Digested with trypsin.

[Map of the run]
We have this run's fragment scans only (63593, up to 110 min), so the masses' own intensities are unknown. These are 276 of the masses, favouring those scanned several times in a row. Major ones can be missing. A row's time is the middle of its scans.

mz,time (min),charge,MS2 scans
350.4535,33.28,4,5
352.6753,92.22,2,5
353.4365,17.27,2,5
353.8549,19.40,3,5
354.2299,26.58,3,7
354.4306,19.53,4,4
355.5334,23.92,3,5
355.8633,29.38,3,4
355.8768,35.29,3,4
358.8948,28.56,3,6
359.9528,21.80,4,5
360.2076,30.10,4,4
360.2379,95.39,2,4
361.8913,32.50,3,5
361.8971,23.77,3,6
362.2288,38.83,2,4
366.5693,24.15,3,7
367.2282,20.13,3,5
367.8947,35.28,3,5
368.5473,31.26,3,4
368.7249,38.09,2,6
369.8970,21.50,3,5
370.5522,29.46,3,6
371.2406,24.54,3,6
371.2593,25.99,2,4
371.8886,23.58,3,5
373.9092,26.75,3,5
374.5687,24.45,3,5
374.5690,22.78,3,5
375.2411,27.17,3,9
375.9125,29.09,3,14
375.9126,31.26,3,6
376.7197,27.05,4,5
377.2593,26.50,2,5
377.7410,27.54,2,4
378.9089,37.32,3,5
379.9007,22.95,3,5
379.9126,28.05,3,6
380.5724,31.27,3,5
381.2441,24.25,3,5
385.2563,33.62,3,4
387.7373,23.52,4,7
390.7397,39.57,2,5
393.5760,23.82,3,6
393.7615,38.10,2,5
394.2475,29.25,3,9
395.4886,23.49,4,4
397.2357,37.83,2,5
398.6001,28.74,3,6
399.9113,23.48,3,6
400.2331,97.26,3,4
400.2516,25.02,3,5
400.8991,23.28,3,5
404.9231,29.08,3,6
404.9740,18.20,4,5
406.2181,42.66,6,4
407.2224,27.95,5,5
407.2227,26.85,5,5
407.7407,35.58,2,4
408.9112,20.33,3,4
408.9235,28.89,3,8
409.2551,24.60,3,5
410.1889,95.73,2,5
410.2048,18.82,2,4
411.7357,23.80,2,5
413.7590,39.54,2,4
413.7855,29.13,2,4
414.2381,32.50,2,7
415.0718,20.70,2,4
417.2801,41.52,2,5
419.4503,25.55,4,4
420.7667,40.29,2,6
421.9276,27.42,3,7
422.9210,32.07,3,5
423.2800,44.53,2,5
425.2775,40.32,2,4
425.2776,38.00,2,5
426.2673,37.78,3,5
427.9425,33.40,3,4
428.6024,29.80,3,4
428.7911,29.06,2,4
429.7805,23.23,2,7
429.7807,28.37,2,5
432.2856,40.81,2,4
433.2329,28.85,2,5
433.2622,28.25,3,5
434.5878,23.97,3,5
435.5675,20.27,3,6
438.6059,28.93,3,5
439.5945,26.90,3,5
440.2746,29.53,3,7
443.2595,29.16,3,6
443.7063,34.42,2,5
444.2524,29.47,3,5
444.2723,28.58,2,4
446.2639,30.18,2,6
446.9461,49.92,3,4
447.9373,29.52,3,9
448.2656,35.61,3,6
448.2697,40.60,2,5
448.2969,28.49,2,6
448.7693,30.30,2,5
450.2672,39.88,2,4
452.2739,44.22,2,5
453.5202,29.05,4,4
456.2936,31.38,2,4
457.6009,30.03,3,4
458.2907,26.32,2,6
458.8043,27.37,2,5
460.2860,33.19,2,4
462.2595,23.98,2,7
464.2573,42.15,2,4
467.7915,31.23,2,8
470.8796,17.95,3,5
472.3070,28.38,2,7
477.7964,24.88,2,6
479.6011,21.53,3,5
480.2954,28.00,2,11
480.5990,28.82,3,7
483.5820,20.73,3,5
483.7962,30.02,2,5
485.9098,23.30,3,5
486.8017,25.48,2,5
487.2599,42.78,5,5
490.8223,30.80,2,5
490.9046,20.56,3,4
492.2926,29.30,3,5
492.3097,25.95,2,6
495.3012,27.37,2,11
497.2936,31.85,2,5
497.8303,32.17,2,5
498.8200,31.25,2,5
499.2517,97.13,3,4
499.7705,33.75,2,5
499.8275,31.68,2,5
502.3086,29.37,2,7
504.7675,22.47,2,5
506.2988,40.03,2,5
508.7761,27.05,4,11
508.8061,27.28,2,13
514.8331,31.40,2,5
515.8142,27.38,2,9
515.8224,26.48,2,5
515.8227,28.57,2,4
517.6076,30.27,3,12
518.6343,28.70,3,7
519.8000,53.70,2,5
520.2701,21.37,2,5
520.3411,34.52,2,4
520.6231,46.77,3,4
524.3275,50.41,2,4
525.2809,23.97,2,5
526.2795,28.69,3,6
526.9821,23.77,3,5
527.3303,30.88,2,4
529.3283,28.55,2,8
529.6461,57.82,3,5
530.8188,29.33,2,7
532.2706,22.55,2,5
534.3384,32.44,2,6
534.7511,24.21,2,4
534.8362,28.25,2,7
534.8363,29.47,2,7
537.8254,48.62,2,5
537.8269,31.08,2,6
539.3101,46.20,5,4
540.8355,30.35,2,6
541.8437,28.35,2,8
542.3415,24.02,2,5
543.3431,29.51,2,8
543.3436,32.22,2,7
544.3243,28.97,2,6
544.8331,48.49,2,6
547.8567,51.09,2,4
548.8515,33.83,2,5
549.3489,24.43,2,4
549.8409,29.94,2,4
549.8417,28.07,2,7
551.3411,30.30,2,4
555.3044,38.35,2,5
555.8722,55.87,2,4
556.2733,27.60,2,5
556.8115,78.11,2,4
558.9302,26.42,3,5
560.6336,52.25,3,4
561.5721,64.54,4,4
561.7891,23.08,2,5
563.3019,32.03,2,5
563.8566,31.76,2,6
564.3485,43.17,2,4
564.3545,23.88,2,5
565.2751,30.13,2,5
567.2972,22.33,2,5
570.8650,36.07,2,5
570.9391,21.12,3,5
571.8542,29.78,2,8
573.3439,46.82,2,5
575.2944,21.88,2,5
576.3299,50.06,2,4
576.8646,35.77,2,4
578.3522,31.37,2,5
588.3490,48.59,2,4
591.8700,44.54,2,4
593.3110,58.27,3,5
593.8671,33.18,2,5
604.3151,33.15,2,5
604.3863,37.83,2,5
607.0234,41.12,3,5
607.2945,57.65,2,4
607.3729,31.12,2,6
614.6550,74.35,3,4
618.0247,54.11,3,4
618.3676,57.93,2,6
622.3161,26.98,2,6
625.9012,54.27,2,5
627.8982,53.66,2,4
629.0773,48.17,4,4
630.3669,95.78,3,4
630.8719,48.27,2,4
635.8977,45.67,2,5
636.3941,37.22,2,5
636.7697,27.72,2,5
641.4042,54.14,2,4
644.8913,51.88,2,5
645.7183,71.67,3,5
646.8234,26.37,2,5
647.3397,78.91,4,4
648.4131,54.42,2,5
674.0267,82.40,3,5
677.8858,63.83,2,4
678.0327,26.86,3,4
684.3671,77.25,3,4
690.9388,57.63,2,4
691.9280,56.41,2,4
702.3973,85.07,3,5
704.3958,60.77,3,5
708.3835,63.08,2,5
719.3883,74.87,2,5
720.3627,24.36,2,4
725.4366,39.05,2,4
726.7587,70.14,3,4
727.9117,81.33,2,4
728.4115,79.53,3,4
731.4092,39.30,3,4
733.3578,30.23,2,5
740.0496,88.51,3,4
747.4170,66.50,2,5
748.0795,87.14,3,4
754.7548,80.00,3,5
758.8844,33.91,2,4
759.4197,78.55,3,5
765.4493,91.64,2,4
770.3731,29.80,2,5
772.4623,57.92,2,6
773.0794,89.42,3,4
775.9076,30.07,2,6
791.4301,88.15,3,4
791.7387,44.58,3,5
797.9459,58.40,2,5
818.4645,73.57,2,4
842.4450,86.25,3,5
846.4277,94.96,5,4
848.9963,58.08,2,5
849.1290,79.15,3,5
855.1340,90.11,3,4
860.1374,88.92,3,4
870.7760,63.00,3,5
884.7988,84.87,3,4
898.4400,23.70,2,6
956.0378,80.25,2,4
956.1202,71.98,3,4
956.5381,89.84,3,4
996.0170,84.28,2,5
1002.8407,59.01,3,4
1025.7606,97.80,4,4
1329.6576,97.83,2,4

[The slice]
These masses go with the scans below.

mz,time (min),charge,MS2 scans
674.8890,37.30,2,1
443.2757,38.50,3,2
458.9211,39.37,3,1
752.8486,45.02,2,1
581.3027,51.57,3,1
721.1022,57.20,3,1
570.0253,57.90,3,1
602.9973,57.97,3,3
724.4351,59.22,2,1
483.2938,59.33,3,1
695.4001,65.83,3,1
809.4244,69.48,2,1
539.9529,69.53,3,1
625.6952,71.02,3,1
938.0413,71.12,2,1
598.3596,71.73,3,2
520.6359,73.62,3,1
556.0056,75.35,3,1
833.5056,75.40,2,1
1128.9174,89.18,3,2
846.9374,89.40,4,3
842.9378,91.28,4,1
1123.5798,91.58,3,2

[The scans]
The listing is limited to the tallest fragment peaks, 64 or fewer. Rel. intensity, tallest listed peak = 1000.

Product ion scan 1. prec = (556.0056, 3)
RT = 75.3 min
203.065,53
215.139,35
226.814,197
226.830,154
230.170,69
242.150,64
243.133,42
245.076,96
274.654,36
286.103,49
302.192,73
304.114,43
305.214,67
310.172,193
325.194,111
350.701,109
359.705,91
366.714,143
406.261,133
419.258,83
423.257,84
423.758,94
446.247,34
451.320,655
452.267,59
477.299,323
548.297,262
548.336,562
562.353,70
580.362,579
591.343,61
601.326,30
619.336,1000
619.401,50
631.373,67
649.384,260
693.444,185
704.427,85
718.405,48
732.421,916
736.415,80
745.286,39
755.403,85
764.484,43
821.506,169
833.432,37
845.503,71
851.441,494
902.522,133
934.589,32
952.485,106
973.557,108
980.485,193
Peak labels: 451.320 [y1+ +K(tmtpro)], 580.362 [y2+ +E], 693.444 [y3+ +L], 764.484 [y4+ +A], 821.506 [y5+ +G], 934.589 [y6+ +L], 419.258 [b1+ +(tmtpro)-N], 548.297 [b2+ +E], 619.336 [b3+ +A], 732.421 [b4+ +I], 845.503 [b5+ +L], 902.522 [b6+ +G], 973.557 [b7+ +A], 562.353 [y2-H2O+], 601.326 [b3-H2O+], 591.343 [a3+], 704.427 [a4+], 215.139 [int LE-CO], 242.150 [int LGA], 243.133 [int LE], 305.214 [intact tag]
Top hit: (tmtpro)-NEAILGALEK(tmtpro) (0.99)

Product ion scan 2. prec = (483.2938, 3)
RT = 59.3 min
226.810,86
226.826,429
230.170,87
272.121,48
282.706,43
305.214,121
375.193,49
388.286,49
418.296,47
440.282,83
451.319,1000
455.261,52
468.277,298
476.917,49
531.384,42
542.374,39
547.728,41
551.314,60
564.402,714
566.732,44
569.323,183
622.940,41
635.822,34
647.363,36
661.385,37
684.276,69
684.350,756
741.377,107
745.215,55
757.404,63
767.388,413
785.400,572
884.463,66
Peak labels: 451.319 [y1+ +K(tmtpro)], 564.402 [y2+ +L], 282.706 [y2++], 468.277 [b1+ +(tmtpro)-Y], 569.323 [b2+ +T], 684.350 [b3+ +D], 785.400 [b4+ +T], 884.463 [b5+ +V], 551.314 [b2-H2O+], 767.388 [b4-H2O+], 757.404 [a4+], 305.214 [intact tag]
Top hit: (tmtpro)-YTDTVLK(tmtpro) (0.99)

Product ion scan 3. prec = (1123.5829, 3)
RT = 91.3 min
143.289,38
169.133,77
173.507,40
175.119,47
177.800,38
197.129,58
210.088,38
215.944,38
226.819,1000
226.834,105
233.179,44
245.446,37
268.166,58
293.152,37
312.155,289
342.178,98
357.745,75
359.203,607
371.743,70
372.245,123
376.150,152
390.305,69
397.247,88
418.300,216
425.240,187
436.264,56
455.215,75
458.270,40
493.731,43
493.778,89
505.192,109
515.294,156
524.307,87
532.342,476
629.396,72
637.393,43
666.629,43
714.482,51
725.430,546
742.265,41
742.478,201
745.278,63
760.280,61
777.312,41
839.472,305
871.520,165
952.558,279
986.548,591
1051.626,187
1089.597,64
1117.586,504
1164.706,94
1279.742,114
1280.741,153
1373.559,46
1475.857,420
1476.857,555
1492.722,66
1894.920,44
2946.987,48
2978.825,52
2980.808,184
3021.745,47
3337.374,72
Peak labels: 175.119 [y1+ +R], 359.203 [y3+ +PS], 458.270 [y4+ +V], 515.294 [y5+ +G], 725.430 [y7+ +PL], 839.472 [y8+ +N], 952.558 [y9+ +L], 1051.626 [y10+ +V], 1164.706 [y11+ +I], 1279.742 [y12+ +D], 1475.857 [y14+ +PV], 418.300 [b1+ +(tmtpro)-I], 532.342 [b2+ +N], 629.396 [b3+ +P], 742.478 [b4+ +I], 871.520 [b5+ +E], 986.548 [b6+ +D], 1117.586 [b7+ +M], 1492.722 [b10+ +PYD], 342.178 [y3-NH3+], 390.305 [a1+], 714.482 [a4+], 1089.597 [a7+], 169.133 [int PV-CO], 197.129 [int PV], 268.166 [int PLG], 312.155 [int PVD], 376.150 [int PYD], 425.240 [int PVDI], 455.215 [int PIED], 505.192 [int PYDE], 524.307 [int PVDIV], 637.393 [int PVDIVL], 1280.741 [y12+ M+1], 1476.857 [y14+ M+1]
Top hit: (tmtpro)-INPIEDMPYDENGTPVDIVLNPLGVPSR (0.99)

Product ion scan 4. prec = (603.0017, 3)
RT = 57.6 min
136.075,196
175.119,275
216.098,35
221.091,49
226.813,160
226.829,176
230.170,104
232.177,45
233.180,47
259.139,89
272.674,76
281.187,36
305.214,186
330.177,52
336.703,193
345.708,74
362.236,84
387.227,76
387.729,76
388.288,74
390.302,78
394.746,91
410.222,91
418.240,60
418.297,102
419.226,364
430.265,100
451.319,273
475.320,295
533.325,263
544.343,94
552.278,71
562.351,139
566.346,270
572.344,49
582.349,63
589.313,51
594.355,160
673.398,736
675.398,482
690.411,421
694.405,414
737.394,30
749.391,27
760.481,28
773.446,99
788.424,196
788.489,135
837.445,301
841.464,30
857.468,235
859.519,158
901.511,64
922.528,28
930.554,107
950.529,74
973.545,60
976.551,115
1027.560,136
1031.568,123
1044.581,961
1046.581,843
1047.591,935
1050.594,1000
Peak labels: 451.319 [y1+ +K(tmtpro)], 566.346 [y2+ +D], 694.405 [y4+ +GA], 857.468 [y5+ +Y], 362.236 [b1+ +(tmtpro)-G], 475.320 [b2+ +I], 562.351 [b3+ +S], 690.411 [b4+ +Q], 837.445 [b5+ +M(ox)], 950.529 [b6+ +I], 544.343 [b3-H2O+], 773.446 [b5-CH4SO+], 922.528 [a6+], 136.075 [Y immonium], 305.214 [intact tag]
Top hit: (tmtpro)-GISQM(ox)IYGADK(tmtpro) (0.99)
Likely interfering peptide: (tmtpro)-IDAAIAATR, 2+, precursor 603.36. Ions: 175.119 [y1+], 418.240 [y4+], 533.325 [b2+], 673.398 [y7+], 675.398 [b4+], 788.424 [y8+], 859.519 [b6+], 930.554 [b7+]

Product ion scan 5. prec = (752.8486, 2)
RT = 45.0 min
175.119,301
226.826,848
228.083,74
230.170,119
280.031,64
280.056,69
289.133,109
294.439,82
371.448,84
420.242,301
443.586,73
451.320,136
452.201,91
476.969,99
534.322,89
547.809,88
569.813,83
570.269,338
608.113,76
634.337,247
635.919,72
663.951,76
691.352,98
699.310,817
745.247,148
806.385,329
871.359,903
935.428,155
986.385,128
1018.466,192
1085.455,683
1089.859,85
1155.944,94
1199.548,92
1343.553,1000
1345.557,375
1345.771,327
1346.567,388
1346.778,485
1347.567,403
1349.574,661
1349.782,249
Peak labels: 175.119 [y1+ +R], 570.269 [y4+ +TYM], 699.310 [y5+ +Q(deam)], 871.359 [y7+ +GD], 986.385 [y8+ +D], 1085.455 [y9+ +V], 420.242 [b1+ +(tmtpro)-D], 634.337 [b3+ +VD], 691.352 [b4+ +G], 806.385 [b5+ +D], 935.428 [b6+ +Q(deam)], 1199.548 [b8+ +TY], 289.133 [y2-NH3+], 452.201 [y3-NH3+], 1018.466 [b7-H2O+]
Top hit: (tmtpro)-DVDGDQ(deam)TYMR (0.99)

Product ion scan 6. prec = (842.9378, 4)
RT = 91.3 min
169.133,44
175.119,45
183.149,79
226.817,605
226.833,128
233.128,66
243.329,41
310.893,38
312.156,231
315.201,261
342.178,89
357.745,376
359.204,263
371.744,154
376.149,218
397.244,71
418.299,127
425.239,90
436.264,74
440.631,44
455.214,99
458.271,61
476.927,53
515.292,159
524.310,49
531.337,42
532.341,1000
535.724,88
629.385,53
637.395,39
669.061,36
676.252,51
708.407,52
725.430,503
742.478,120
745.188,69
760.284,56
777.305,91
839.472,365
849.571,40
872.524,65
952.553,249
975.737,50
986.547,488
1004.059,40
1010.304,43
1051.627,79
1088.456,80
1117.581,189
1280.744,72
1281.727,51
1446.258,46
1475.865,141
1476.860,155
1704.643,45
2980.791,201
Same neutral mass as scan 3, at another charge and at about the same time. The peaks in common include that scan's y3+, y4+, y5+, y7+, y8+, y9+, y10+ and y14+.
Peak labels: 175.119 [y1+ +R], 359.204 [y3+ +PS], 458.271 [y4+ +V], 515.292 [y5+ +G], 725.430 [y7+ +PL], 839.472 [y8+ +N], 952.553 [y9+ +L], 1051.627 [y10+ +V], 1475.865 [y14+], 418.299 [b1+ +(tmtpro)-I], 532.341 [b2+ +N], 742.478 [b4+ +PI], 986.547 [b6+ +ED], 1117.581 [b7+ +M], 342.178 [y3-NH3+], 708.407 [y7-NH3+], 312.156 [int PVD], 376.149 [int PYD], 425.239 [int PVDI], 455.214 [int PIED], 524.310 [int PVDIV], 637.395 [int PVDIVL], 676.252 [int PYDENG], 1476.860 [y14+ M+1]
Top hit: (tmtpro)-INPIEDMPYDENGTPVDIVLNPLGVPSR (0.99)

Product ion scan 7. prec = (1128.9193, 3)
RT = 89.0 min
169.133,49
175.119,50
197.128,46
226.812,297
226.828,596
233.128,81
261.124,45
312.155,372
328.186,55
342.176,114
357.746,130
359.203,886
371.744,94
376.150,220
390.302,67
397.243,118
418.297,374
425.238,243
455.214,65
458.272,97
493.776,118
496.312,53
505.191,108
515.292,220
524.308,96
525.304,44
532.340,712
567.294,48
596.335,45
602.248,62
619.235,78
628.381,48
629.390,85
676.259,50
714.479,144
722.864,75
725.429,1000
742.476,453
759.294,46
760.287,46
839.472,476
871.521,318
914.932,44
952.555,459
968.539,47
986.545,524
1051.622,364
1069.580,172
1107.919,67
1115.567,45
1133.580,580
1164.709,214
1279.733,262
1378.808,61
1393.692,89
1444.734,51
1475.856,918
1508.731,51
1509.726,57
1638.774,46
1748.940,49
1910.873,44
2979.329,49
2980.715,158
Compared with scan 3, this peptide measures about 16.01 Da heavier. The peaks in common include scan 3's y5+, y7+, y8+, y9+, y10+, y11+, y12+ and y14+. Shifted by that mass: scan 3's b7+ to 1133.580, b10+ to 1508.731.
Peak labels: 175.119 [y1+ +R], 359.203 [y3+ +PS], 458.272 [y4+ +V], 515.292 [y5+ +G], 628.381 [y6+ +L], 725.429 [y7+ +P], 839.472 [y8+ +N], 952.555 [y9+ +L], 1051.622 [y10+ +V], 1164.709 [y11+ +I], 1279.733 [y12+ +D], 1378.808 [y13+ +V], 1475.856 [y14+ +P], 418.297 [b1+ +(tmtpro)-I], 532.340 [b2+ +N], 629.390 [b3+ +P], 742.476 [b4+ +I], 871.521 [b5+ +E], 986.545 [b6+ +D], 1133.580 [b7+ +M(ox)], 1393.692 [b9+ +PY], 1508.731 [b10+ +D], 342.176 [y3-NH3+], 968.539 [b6-H2O+], 1069.580 [b7-CH4SO+], 1115.567 [b7-H2O+], 1444.734 [b10-CH4SO+], 390.302 [a1+], 714.479 [a4+], 169.133 [int PV-CO], 197.128 [int PV], 233.128 [int PY-CO], 261.124 [int PY], 312.155 [int PVD], 328.186 [int VDI], 376.150 [int PYD], 425.238 [int PVDI], 455.214 [int PIED], 505.191 [int IEDM(ox)], 524.308 [int PVDIV], 602.248 [int PIEDM(ox)], 619.235 [int PYDEN], 676.259 [int PYDENG], 1509.726 [b10+ M+1]
Top hit: (tmtpro)-INPIEDM(ox)PYDENGTPVDIVLNPLGVPSR (0.99)

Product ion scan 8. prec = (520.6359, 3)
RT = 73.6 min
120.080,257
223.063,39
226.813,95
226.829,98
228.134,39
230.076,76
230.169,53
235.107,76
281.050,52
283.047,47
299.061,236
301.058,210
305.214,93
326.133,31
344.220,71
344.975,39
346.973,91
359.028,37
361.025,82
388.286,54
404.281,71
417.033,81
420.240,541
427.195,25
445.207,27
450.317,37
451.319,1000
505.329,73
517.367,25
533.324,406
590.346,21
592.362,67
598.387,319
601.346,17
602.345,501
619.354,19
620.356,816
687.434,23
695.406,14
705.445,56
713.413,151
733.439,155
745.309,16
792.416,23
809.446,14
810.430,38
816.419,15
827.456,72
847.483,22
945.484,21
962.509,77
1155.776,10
Peak labels: 451.319 [y1+ +K(tmtpro)], 598.387 [y2+ +F], 713.413 [y3+ +D], 827.456 [y4+ +N], 420.240 [b1+ +(tmtpro)-D], 533.324 [b2+ +I], 620.356 [b3+ +S], 733.439 [b4+ +L], 847.483 [b5+ +N], 962.509 [b6+ +D], 695.406 [y3-H2O+], 809.446 [y4-H2O+], 810.430 [y4-NH3+], 602.345 [b3-H2O+], 945.484 [b6-NH3+], 505.329 [a2+], 592.362 [a3+], 705.445 [a4+], 228.134 [int LN], 230.076 [int ND], 120.080 [F immonium], 305.214 [intact tag]
Top hit: (tmtpro)-DISLNDFK(tmtpro) (0.99)

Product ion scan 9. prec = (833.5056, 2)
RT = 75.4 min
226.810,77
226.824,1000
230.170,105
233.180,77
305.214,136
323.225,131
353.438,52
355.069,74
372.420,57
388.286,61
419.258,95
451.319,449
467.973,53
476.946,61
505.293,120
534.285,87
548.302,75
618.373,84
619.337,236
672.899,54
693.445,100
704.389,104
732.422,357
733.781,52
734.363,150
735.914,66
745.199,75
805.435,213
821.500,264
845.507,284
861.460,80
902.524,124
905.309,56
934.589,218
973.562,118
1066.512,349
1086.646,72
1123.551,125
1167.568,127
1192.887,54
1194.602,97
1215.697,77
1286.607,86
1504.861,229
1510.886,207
The same neutral mass as scan 1, at another charge and at about the same time. Shared peaks include that scan's b4+, b5+, b6+, b7+, y1+, y3+, y5+ and y6+.
Peak labels: 451.319 [y1+ +K(tmtpro)], 693.445 [y3+ +LE], 821.500 [y5+ +GA], 934.589 [y6+ +L], 419.258 [b1+ +(tmtpro)-N], 548.302 [b2+ +E], 619.337 [b3+ +A], 732.422 [b4+ +I], 845.507 [b5+ +L], 902.524 [b6+ +G], 973.562 [b7+ +A], 1086.646 [b8+ +L], 1215.697 [b9+ +E], 305.214 [intact tag]
Top hit: (tmtpro)-NEAILGALEK(tmtpro) (0.99)

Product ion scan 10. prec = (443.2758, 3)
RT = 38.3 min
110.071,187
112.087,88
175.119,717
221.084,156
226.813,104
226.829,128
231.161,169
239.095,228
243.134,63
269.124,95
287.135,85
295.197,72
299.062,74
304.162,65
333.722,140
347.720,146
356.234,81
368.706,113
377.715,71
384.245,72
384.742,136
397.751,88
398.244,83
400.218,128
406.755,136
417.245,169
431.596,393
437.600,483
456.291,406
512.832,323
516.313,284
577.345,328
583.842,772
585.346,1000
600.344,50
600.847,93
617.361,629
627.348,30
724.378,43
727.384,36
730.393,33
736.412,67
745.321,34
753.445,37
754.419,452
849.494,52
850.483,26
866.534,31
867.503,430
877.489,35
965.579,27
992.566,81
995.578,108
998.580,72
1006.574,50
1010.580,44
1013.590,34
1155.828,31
Peak labels: 175.119 [y1+ +R], 304.162 [y2+ +E], 417.245 [y3+ +L], 516.313 [y4+ +V], 617.361 [y5+ +T], 754.419 [y6+ +H], 377.715 [y6++], 867.503 [y7+ +L], 231.161 [b1++ +(tmtpro)-R], 356.234 [b3++ +LH], 406.755 [b4++ +T], 456.291 [b5++ +V], 512.832 [b6++ +L], 287.135 [y2-NH3+], 400.218 [y3-NH3+], 736.412 [y6-H2O+], 368.706 [y6-H2O++], 849.494 [y7-H2O+], 850.483 [y7-NH3+], 347.720 [b3-NH3++], 397.751 [b4-H2O++], 398.244 [b4-NH3++], 437.600 [p-NH3+++], 243.134 [int LE], 110.071 [H immonium], 112.087 [R-NH3 immonium]
Top hit: (tmtpro)-RLHTVLER (0.99)

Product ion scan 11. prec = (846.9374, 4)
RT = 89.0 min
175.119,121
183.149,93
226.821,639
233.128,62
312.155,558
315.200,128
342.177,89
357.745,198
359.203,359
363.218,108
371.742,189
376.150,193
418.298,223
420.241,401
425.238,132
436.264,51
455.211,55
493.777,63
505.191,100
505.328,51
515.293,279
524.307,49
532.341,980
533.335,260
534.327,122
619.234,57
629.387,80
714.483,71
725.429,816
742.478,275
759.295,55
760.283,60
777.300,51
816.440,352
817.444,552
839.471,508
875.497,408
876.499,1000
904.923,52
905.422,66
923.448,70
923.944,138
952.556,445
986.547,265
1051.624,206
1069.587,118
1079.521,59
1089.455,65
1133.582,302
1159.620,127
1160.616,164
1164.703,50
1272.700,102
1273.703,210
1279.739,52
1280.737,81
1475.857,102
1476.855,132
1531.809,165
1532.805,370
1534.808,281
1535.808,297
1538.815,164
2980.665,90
The same neutral mass as scan 7, in a different charge state and at about the same time. The peaks in common include that scan's y5+, y7+, y8+, y9+, y10+, y11+, y12+ and y14+.
Peak labels: 175.119 [y1+ +R], 359.203 [y3+ +PS], 515.293 [y5+ +GV], 725.429 [y7+ +PL], 363.218 [y7++], 839.471 [y8+ +N], 420.241 [y8++], 952.556 [y9+ +L], 1051.624 [y10+ +V], 1164.703 [y11+ +I], 1279.739 [y12+ +D], 1475.857 [y14+ +PV], 418.298 [b1+ +(tmtpro)-I], 532.341 [b2+ +N], 629.387 [b3+ +P], 742.478 [b4+ +I], 986.547 [b6+ +ED], 1133.582 [b7+ +M(ox)], 342.177 [y3-NH3+], 1069.587 [b7-CH4SO+], 714.483 [a4+], 312.155 [int PVD], 376.150 [int PYD], 425.238 [int PVDI], 455.211 [int PIED], 505.191 [int PYDE], 524.307 [int PVDIV], 619.234 [int PYDEN], 1280.737 [y12+ M+1], 1476.855 [y14+ M+1]
Top hit: (tmtpro)-INPIEDM(ox)PYDENGTPVDIVLNPLGVPSR (0.99)

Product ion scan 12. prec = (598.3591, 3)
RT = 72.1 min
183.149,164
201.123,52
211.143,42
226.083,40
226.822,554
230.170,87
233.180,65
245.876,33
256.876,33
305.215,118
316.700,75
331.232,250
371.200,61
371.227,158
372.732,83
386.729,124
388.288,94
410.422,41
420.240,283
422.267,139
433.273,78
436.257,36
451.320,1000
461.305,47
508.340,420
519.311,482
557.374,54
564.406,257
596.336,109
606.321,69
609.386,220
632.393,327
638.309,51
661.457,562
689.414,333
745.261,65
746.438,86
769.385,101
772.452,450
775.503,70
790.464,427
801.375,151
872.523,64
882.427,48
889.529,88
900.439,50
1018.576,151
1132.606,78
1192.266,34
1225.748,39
Peak labels: 451.320 [y1+ +K(tmtpro)], 564.406 [y2+ +I], 661.457 [y3+ +P], 331.232 [y3++], 775.503 [y4+ +N], 420.240 [b1+ +(tmtpro)-D], 519.311 [b2+ +V], 632.393 [b3+ +L], 689.414 [b4+ +G], 790.464 [b5+ +T], 889.529 [b6+ +V], 1018.576 [b7+ +E], 1132.606 [b8+ +N], 772.452 [b5-H2O+], 183.149 [int PI-CO], 201.123 [int TV], 211.143 [int PI], 371.227 [int VLGT], 305.215 [intact tag]
Top hit: (tmtpro)-DVLGTVENPIK(tmtpro) (0.99)

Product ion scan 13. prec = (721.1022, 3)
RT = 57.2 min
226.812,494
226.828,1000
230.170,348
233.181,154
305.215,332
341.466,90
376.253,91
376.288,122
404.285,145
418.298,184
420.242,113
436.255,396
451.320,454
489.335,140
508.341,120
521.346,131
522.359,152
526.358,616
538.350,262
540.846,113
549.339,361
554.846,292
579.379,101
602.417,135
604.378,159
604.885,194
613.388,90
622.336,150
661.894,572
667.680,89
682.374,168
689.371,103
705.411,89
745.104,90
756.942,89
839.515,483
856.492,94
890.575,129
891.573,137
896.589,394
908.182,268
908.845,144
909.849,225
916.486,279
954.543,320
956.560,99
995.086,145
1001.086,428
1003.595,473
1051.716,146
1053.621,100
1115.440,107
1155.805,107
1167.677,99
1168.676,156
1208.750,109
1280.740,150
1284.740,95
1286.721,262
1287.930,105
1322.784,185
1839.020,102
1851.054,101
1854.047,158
Peak labels: 451.320 [y1+ +K(tmtpro)], 538.350 [y2+ +S], 839.515 [y5+ +STI], 954.543 [y6+ +N(deam)], 1053.621 [y7+ +V], 418.298 [b1+ +(tmtpro)-L], 554.846 [b4++ +EK(tmtpro)E], 604.378 [b5++ +V], 1322.784 [b6+ +N(deam)], 661.894 [b6++], 705.411 [b7++ +S], 305.215 [intact tag], 604.885 [b5++ M+1]
Top hit: (tmtpro)-LEK(tmtpro)EVN(deam)STISK(tmtpro) (0.99)

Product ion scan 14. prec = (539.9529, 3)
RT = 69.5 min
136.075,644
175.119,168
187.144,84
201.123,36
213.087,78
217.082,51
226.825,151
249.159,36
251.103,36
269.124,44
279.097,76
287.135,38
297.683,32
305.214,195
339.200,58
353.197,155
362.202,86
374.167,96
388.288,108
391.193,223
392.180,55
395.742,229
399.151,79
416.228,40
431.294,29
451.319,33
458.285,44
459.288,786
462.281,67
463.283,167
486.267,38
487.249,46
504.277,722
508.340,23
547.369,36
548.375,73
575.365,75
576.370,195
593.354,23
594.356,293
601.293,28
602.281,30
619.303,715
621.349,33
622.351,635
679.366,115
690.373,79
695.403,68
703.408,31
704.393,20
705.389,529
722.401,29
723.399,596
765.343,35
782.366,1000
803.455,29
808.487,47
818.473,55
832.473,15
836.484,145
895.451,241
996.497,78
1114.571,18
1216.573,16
Peak labels: 175.119 [y1+ +R], 391.193 [y3+ +SE], 504.277 [y4+ +L], 619.303 [y5+ +D], 782.366 [y6+ +Y], 895.451 [y7+ +L], 996.497 [y8+ +T], 1216.573 [y10+ +GY], 459.288 [b2+ +(tmtpro)-PG], 622.351 [b3+ +Y], 723.399 [b4+ +T], 836.484 [b5+ +L], 1114.571 [b7+ +YD], 287.135 [y2-NH3+], 374.167 [y3-NH3+], 486.267 [y4-H2O+], 487.249 [y4-NH3+], 601.293 [y5-H2O+], 602.281 [y5-NH3+], 765.343 [y6-NH3+], 705.389 [b4-H2O+], 818.473 [b5-H2O+], 431.294 [a2+], 594.356 [a3+], 695.403 [a4+], 808.487 [a5+], 201.123 [int LS], 217.082 [int SE], 251.103 [int YD-CO], 279.097 [int YD], 392.180 [int LYD], 136.075 [Y immonium], 305.214 [intact tag]
Top hit: (tmtpro)-PGYTLYDLSER (0.99)

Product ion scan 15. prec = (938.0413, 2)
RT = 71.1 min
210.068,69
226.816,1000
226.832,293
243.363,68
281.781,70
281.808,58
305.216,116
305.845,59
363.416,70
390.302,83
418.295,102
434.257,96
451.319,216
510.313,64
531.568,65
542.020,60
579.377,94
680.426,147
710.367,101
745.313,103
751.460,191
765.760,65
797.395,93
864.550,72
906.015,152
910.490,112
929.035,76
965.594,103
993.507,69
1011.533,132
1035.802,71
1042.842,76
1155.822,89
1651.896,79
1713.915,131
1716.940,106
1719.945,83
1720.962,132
Peak labels: 451.319 [y1+ +K(tmtpro)], 579.377 [y2+ +Q], 680.426 [y3+ +T], 751.460 [y4+ +A], 864.550 [y5+ +I], 965.594 [y6+ +T], 434.257 [b1+ +(tmtpro)-E], 710.367 [b3+ +FE], 797.395 [b4+ +S], 910.490 [b5+ +I], 1011.533 [b6+ +T], 929.035 [p-H2O++], 305.216 [intact tag]
Top hit: (tmtpro)-EFESITIATQK(tmtpro) (0.99)

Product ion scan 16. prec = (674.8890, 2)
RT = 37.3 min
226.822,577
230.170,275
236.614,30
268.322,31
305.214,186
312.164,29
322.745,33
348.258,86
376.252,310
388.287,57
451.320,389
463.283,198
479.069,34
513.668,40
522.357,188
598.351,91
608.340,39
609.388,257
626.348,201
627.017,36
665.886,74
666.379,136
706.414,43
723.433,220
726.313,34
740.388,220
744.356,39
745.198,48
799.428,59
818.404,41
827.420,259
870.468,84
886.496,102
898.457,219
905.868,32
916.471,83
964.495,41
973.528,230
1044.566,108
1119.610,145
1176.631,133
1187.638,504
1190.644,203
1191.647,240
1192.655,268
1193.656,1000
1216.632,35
Peak labels: 451.320 [y1+ +K(tmtpro)], 522.357 [y2+ +A], 609.388 [y3+ +S], 723.433 [y4+ +N], 886.496 [y5+ +Y], 973.528 [y6+ +S], 376.252 [b1+ +(tmtpro)-A], 463.283 [b2+ +S], 626.348 [b3+ +Y], 740.388 [b4+ +N], 827.420 [b5+ +S], 898.457 [b6+ +A], 608.340 [b3-H2O+], 348.258 [a1+], 598.351 [a3+], 799.428 [a5+], 870.468 [a6+], 665.886 [p-H2O++], 666.379 [p-NH3++], 305.214 [intact tag]
Top hit: (tmtpro)-ASYNSAK(tmtpro) (0.99)

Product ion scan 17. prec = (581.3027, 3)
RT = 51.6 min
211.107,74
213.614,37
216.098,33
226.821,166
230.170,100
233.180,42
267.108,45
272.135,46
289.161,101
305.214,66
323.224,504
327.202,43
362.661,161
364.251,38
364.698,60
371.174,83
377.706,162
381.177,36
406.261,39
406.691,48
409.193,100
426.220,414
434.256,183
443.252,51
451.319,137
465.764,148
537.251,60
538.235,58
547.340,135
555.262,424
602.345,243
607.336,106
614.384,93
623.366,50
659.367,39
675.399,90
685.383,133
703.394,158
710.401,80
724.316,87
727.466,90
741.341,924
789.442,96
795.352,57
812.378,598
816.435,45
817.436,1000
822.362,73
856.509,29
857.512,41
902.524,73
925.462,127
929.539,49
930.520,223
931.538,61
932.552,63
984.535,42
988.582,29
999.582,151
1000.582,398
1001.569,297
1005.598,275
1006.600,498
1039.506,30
Peak labels: 289.161 [y2+ +NR], 426.220 [y3+ +H], 213.614 [y3++], 555.262 [y4+ +E], 741.341 [y5+ +W], 371.174 [y5++], 812.378 [y6+ +A], 406.691 [y6++], 925.462 [y7+ +L], 1039.506 [y8+ +N], 602.345 [b3+ +(tmtpro)-Q(-nh3)VS], 703.394 [b4+ +T], 817.436 [b5+ +N], 930.520 [b6+ +L], 272.135 [y2-NH3+], 409.193 [y3-NH3+], 537.251 [y4-H2O+], 538.235 [y4-NH3+], 724.316 [y5-NH3+], 362.661 [y5-NH3++], 795.352 [y6-NH3+], 685.383 [b4-H2O+], 984.535 [b7-NH3+], 675.399 [a4+], 789.442 [a5+], 902.524 [a6+], 216.098 [int TN], 267.108 [int EH], 305.214 [intact tag]
Top hit: (tmtpro)-Q(-nh3)VSTNLAWEHNR (0.70)

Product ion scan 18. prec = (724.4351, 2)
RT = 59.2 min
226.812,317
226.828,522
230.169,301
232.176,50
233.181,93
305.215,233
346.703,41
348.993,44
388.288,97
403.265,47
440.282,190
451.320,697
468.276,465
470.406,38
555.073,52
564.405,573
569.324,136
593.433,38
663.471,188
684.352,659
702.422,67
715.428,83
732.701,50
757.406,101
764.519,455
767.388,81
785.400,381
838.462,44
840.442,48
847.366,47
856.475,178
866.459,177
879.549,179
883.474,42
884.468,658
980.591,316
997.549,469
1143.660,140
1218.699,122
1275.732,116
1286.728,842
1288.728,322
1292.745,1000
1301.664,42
The same neutral mass as scan 2, at another charge and at about the same time. The peaks in common include that scan's b1+, b2+, b3+, b4+, b5+, y1+ and y2+.
Peak labels: 451.320 [y1+ +K(tmtpro)], 564.405 [y2+ +L], 663.471 [y3+ +V], 764.519 [y4+ +T], 879.549 [y5+ +D], 980.591 [y6+ +T], 468.276 [b1+ +(tmtpro)-Y], 569.324 [b2+ +T], 684.352 [b3+ +D], 785.400 [b4+ +T], 884.468 [b5+ +V], 997.549 [b6+ +L], 767.388 [b4-H2O+], 866.459 [b5-H2O+], 757.406 [a4+], 856.475 [a5+], 715.428 [p-H2O++], 305.215 [intact tag]
Top hit: (tmtpro)-YTDTVLK(tmtpro) (0.99)

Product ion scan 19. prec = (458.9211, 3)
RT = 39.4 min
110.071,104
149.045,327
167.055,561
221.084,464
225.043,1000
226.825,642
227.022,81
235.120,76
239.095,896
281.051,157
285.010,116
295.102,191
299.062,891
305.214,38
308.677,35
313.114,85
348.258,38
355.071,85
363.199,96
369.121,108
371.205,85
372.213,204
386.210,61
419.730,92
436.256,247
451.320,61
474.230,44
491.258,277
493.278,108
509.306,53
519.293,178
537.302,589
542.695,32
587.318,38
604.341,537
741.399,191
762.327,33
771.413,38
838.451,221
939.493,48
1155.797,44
Peak labels: 363.199 [y3+ +STR], 491.258 [y4+ +Q], 604.341 [y5+ +L], 741.399 [y6+ +H], 371.205 [y6++], 838.451 [y7+ +P], 419.730 [y7++], 939.493 [y8+ +T], 436.256 [b1+ +(tmtpro)-M], 537.302 [b2+ +T], 771.413 [b4+ +PH], 386.210 [b4++], 474.230 [y4-NH3+], 587.318 [y5-NH3+], 519.293 [b2-H2O+], 509.306 [a2+], 110.071 [H immonium], 305.214 [intact tag]
Top hit: (tmtpro)-MTPHLQSTR (0.99)

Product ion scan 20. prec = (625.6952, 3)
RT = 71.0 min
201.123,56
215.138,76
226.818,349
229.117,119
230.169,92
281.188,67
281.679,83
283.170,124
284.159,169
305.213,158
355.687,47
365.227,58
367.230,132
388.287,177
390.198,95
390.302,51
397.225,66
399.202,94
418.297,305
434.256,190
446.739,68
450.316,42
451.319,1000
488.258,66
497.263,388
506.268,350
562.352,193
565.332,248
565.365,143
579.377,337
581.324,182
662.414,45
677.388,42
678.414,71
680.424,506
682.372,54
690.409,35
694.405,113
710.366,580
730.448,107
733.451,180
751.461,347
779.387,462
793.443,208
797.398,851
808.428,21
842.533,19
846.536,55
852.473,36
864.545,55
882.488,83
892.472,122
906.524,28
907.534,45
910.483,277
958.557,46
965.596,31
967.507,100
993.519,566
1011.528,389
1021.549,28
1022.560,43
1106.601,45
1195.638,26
The same neutral mass as scan 15, at another charge and at about the same time. The peaks in common include scan 15's b5+, b6+, y1+, y2+, y3+, y4+, y5+ and y6+.
Peak labels: 451.319 [y1+ +K(tmtpro)], 579.377 [y2+ +Q], 680.424 [y3+ +T], 751.461 [y4+ +A], 864.545 [y5+ +I], 965.596 [y6+ +T], 434.256 [b1+ +(tmtpro)-E], 581.324 [b2+ +F], 710.366 [b3+ +E], 797.398 [b4+ +S], 910.483 [b5+ +I], 1011.528 [b6+ +T], 562.352 [y2-NH3+], 281.679 [y2-NH3++], 662.414 [y3-H2O+], 733.451 [y4-H2O+], 367.230 [y4-H2O++], 846.536 [y5-H2O+], 779.387 [b4-H2O+], 892.472 [b5-H2O+], 993.519 [b6-H2O+], 1106.601 [b7-H2O+], 682.372 [a3+], 882.488 [a5+], 201.123 [int SI], 215.138 [int IT], 305.213 [intact tag]
Top hit: (tmtpro)-EFESITIATQK(tmtpro) (0.99)
Likely interfering peptide: (tmtpro)-IM(ox)IDLDGTENK(tmtpro), 3+, precursor 625.01. Ions: 565.332 [b2+], 565.365 [y2+], 678.414 [b3+], 694.405 [y3+], 793.443 [b4+], 852.473 [y5+], 906.524 [b5+], 1021.549 [b6+]

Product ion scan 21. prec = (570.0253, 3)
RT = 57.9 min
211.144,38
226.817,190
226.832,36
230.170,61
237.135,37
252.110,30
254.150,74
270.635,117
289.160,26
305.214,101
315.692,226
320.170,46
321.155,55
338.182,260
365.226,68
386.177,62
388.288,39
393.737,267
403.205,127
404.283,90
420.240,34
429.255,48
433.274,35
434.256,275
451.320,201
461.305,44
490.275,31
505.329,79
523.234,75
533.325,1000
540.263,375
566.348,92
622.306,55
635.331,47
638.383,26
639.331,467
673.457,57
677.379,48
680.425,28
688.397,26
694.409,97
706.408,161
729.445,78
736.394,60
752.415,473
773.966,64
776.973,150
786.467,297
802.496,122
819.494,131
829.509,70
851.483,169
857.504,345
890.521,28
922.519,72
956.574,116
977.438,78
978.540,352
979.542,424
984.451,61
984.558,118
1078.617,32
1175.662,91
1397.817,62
Peak labels: nothing assigned
Top hit: unidentified
A peptide near this m/z would explain some peaks: (tmtpro)-EVPVGAVLVHNNR, 3+, precursor 570.00. Ions: 289.160 [y2+], 403.205 [y3+], 533.325 [b2+], 540.263 [y4+], 639.331 [y5+], 729.445 [b4+], 752.415 [y6+], 786.467 [b5+], 851.483 [y7+], 857.504 [b6+], 922.519 [y8+], 956.574 [b7+], 979.542 [y9+], 1078.617 [y10+], 1175.662 [y11+]

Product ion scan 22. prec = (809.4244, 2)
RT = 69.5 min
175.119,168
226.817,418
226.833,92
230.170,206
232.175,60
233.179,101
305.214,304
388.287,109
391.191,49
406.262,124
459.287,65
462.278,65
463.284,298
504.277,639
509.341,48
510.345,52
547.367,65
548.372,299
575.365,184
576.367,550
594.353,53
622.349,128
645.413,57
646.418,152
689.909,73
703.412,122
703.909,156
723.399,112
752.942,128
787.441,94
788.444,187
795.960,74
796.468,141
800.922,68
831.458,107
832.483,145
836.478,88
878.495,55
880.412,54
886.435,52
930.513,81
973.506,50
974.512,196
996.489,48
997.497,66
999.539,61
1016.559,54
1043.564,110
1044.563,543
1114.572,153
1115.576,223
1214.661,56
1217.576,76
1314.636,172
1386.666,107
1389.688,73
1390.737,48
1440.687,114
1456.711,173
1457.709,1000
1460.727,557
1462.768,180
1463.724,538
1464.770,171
The same neutral mass as scan 14, in a different charge state and at about the same time. Recurring here: that scan's b3+, b4+, b5+, b7+, y1+, y3+, y4+ and y8+.
Peak labels: 175.119 [y1+ +R], 391.191 [y3+ +SE], 504.277 [y4+ +L], 996.489 [y8+], 459.287 [b2+ +(tmtpro)-PG], 622.349 [b3+ +Y], 723.399 [b4+ +T], 836.478 [b5+ +L], 999.539 [b6+ +Y], 1114.572 [b7+ +D], 594.353 [a3+], 800.922 [p-NH3++], 305.214 [intact tag]
Top hit: (tmtpro)-PGYTLYDLSER (0.99)

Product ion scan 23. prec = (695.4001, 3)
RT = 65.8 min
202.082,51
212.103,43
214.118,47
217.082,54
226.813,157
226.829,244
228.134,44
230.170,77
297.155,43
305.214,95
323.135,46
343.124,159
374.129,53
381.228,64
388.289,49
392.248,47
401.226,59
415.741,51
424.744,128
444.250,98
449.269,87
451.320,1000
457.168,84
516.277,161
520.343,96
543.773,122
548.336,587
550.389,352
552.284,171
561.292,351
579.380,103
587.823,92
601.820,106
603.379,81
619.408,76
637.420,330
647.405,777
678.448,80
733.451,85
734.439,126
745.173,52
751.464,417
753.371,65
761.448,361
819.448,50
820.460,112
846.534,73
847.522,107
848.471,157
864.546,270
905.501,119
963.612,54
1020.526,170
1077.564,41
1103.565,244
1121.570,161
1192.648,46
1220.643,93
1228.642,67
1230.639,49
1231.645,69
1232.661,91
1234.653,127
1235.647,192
Peak labels: 451.320 [y1+ +K(tmtpro)], 550.389 [y2+ +V], 637.420 [y3+ +S], 751.464 [y4+ +N], 864.546 [y5+ +L], 963.612 [y6+ +V], 392.248 [b1+ +(tmtpro)-S], 449.269 [b2+ +G], 548.336 [b3+ +V], 647.405 [b4+ +V], 761.448 [b5+ +N], 905.501 [b7+ +SG], 1020.526 [b8+ +D], 1121.570 [b9+ +T], 1220.643 [b10+ +V], 619.408 [y3-H2O+], 733.451 [y4-H2O+], 734.439 [y4-NH3+], 846.534 [y5-H2O+], 847.522 [y5-NH3+], 1103.565 [b9-H2O+], 520.343 [a3+], 1192.648 [a10+], 202.082 [int NS], 214.118 [int VN], 217.082 [int DT], 228.134 [int LN], 374.129 [int NSGD], 305.214 [intact tag]
Top hit: (tmtpro)-SGVVNSGDTVLNSVK(tmtpro) (0.99)

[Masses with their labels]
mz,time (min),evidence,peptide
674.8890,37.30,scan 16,(tmtpro)-ASYNSAK(tmtpro)
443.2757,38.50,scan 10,(tmtpro)-RLHTVLER
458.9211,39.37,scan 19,(tmtpro)-MTPHLQSTR
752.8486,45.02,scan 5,(tmtpro)-DVDGDQ(deam)TYMR
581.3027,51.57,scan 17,(tmtpro)-Q(-nh3)VSTNLAWEHNR (uncertain)
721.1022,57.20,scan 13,(tmtpro)-LEK(tmtpro)EVN(deam)STISK(tmtpro)
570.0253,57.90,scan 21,unassigned
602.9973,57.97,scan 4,(tmtpro)-GISQM(ox)IYGADK(tmtpro)
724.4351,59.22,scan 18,(tmtpro)-YTDTVLK(tmtpro)
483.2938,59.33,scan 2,(tmtpro)-YTDTVLK(tmtpro)
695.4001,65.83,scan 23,(tmtpro)-SGVVNSGDTVLNSVK(tmtpro)
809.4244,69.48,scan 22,(tmtpro)-PGYTLYDLSER
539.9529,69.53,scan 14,(tmtpro)-PGYTLYDLSER
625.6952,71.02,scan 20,(tmtpro)-EFESITIATQK(tmtpro)
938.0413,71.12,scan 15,(tmtpro)-EFESITIATQK(tmtpro)
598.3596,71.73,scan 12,(tmtpro)-DVLGTVENPIK(tmtpro)
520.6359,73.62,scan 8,(tmtpro)-DISLNDFK(tmtpro)
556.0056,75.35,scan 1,(tmtpro)-NEAILGALEK(tmtpro)
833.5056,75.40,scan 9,(tmtpro)-NEAILGALEK(tmtpro)
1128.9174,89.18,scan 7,(tmtpro)-INPIEDM(ox)PYDENGTPVDIVLNPLGVPSR
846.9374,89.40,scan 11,(tmtpro)-INPIEDM(ox)PYDENGTPVDIVLNPLGVPSR
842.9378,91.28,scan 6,(tmtpro)-INPIEDMPYDENGTPVDIVLNPLGVPSR
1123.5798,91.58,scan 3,(tmtpro)-INPIEDMPYDENGTPVDIVLNPLGVPSR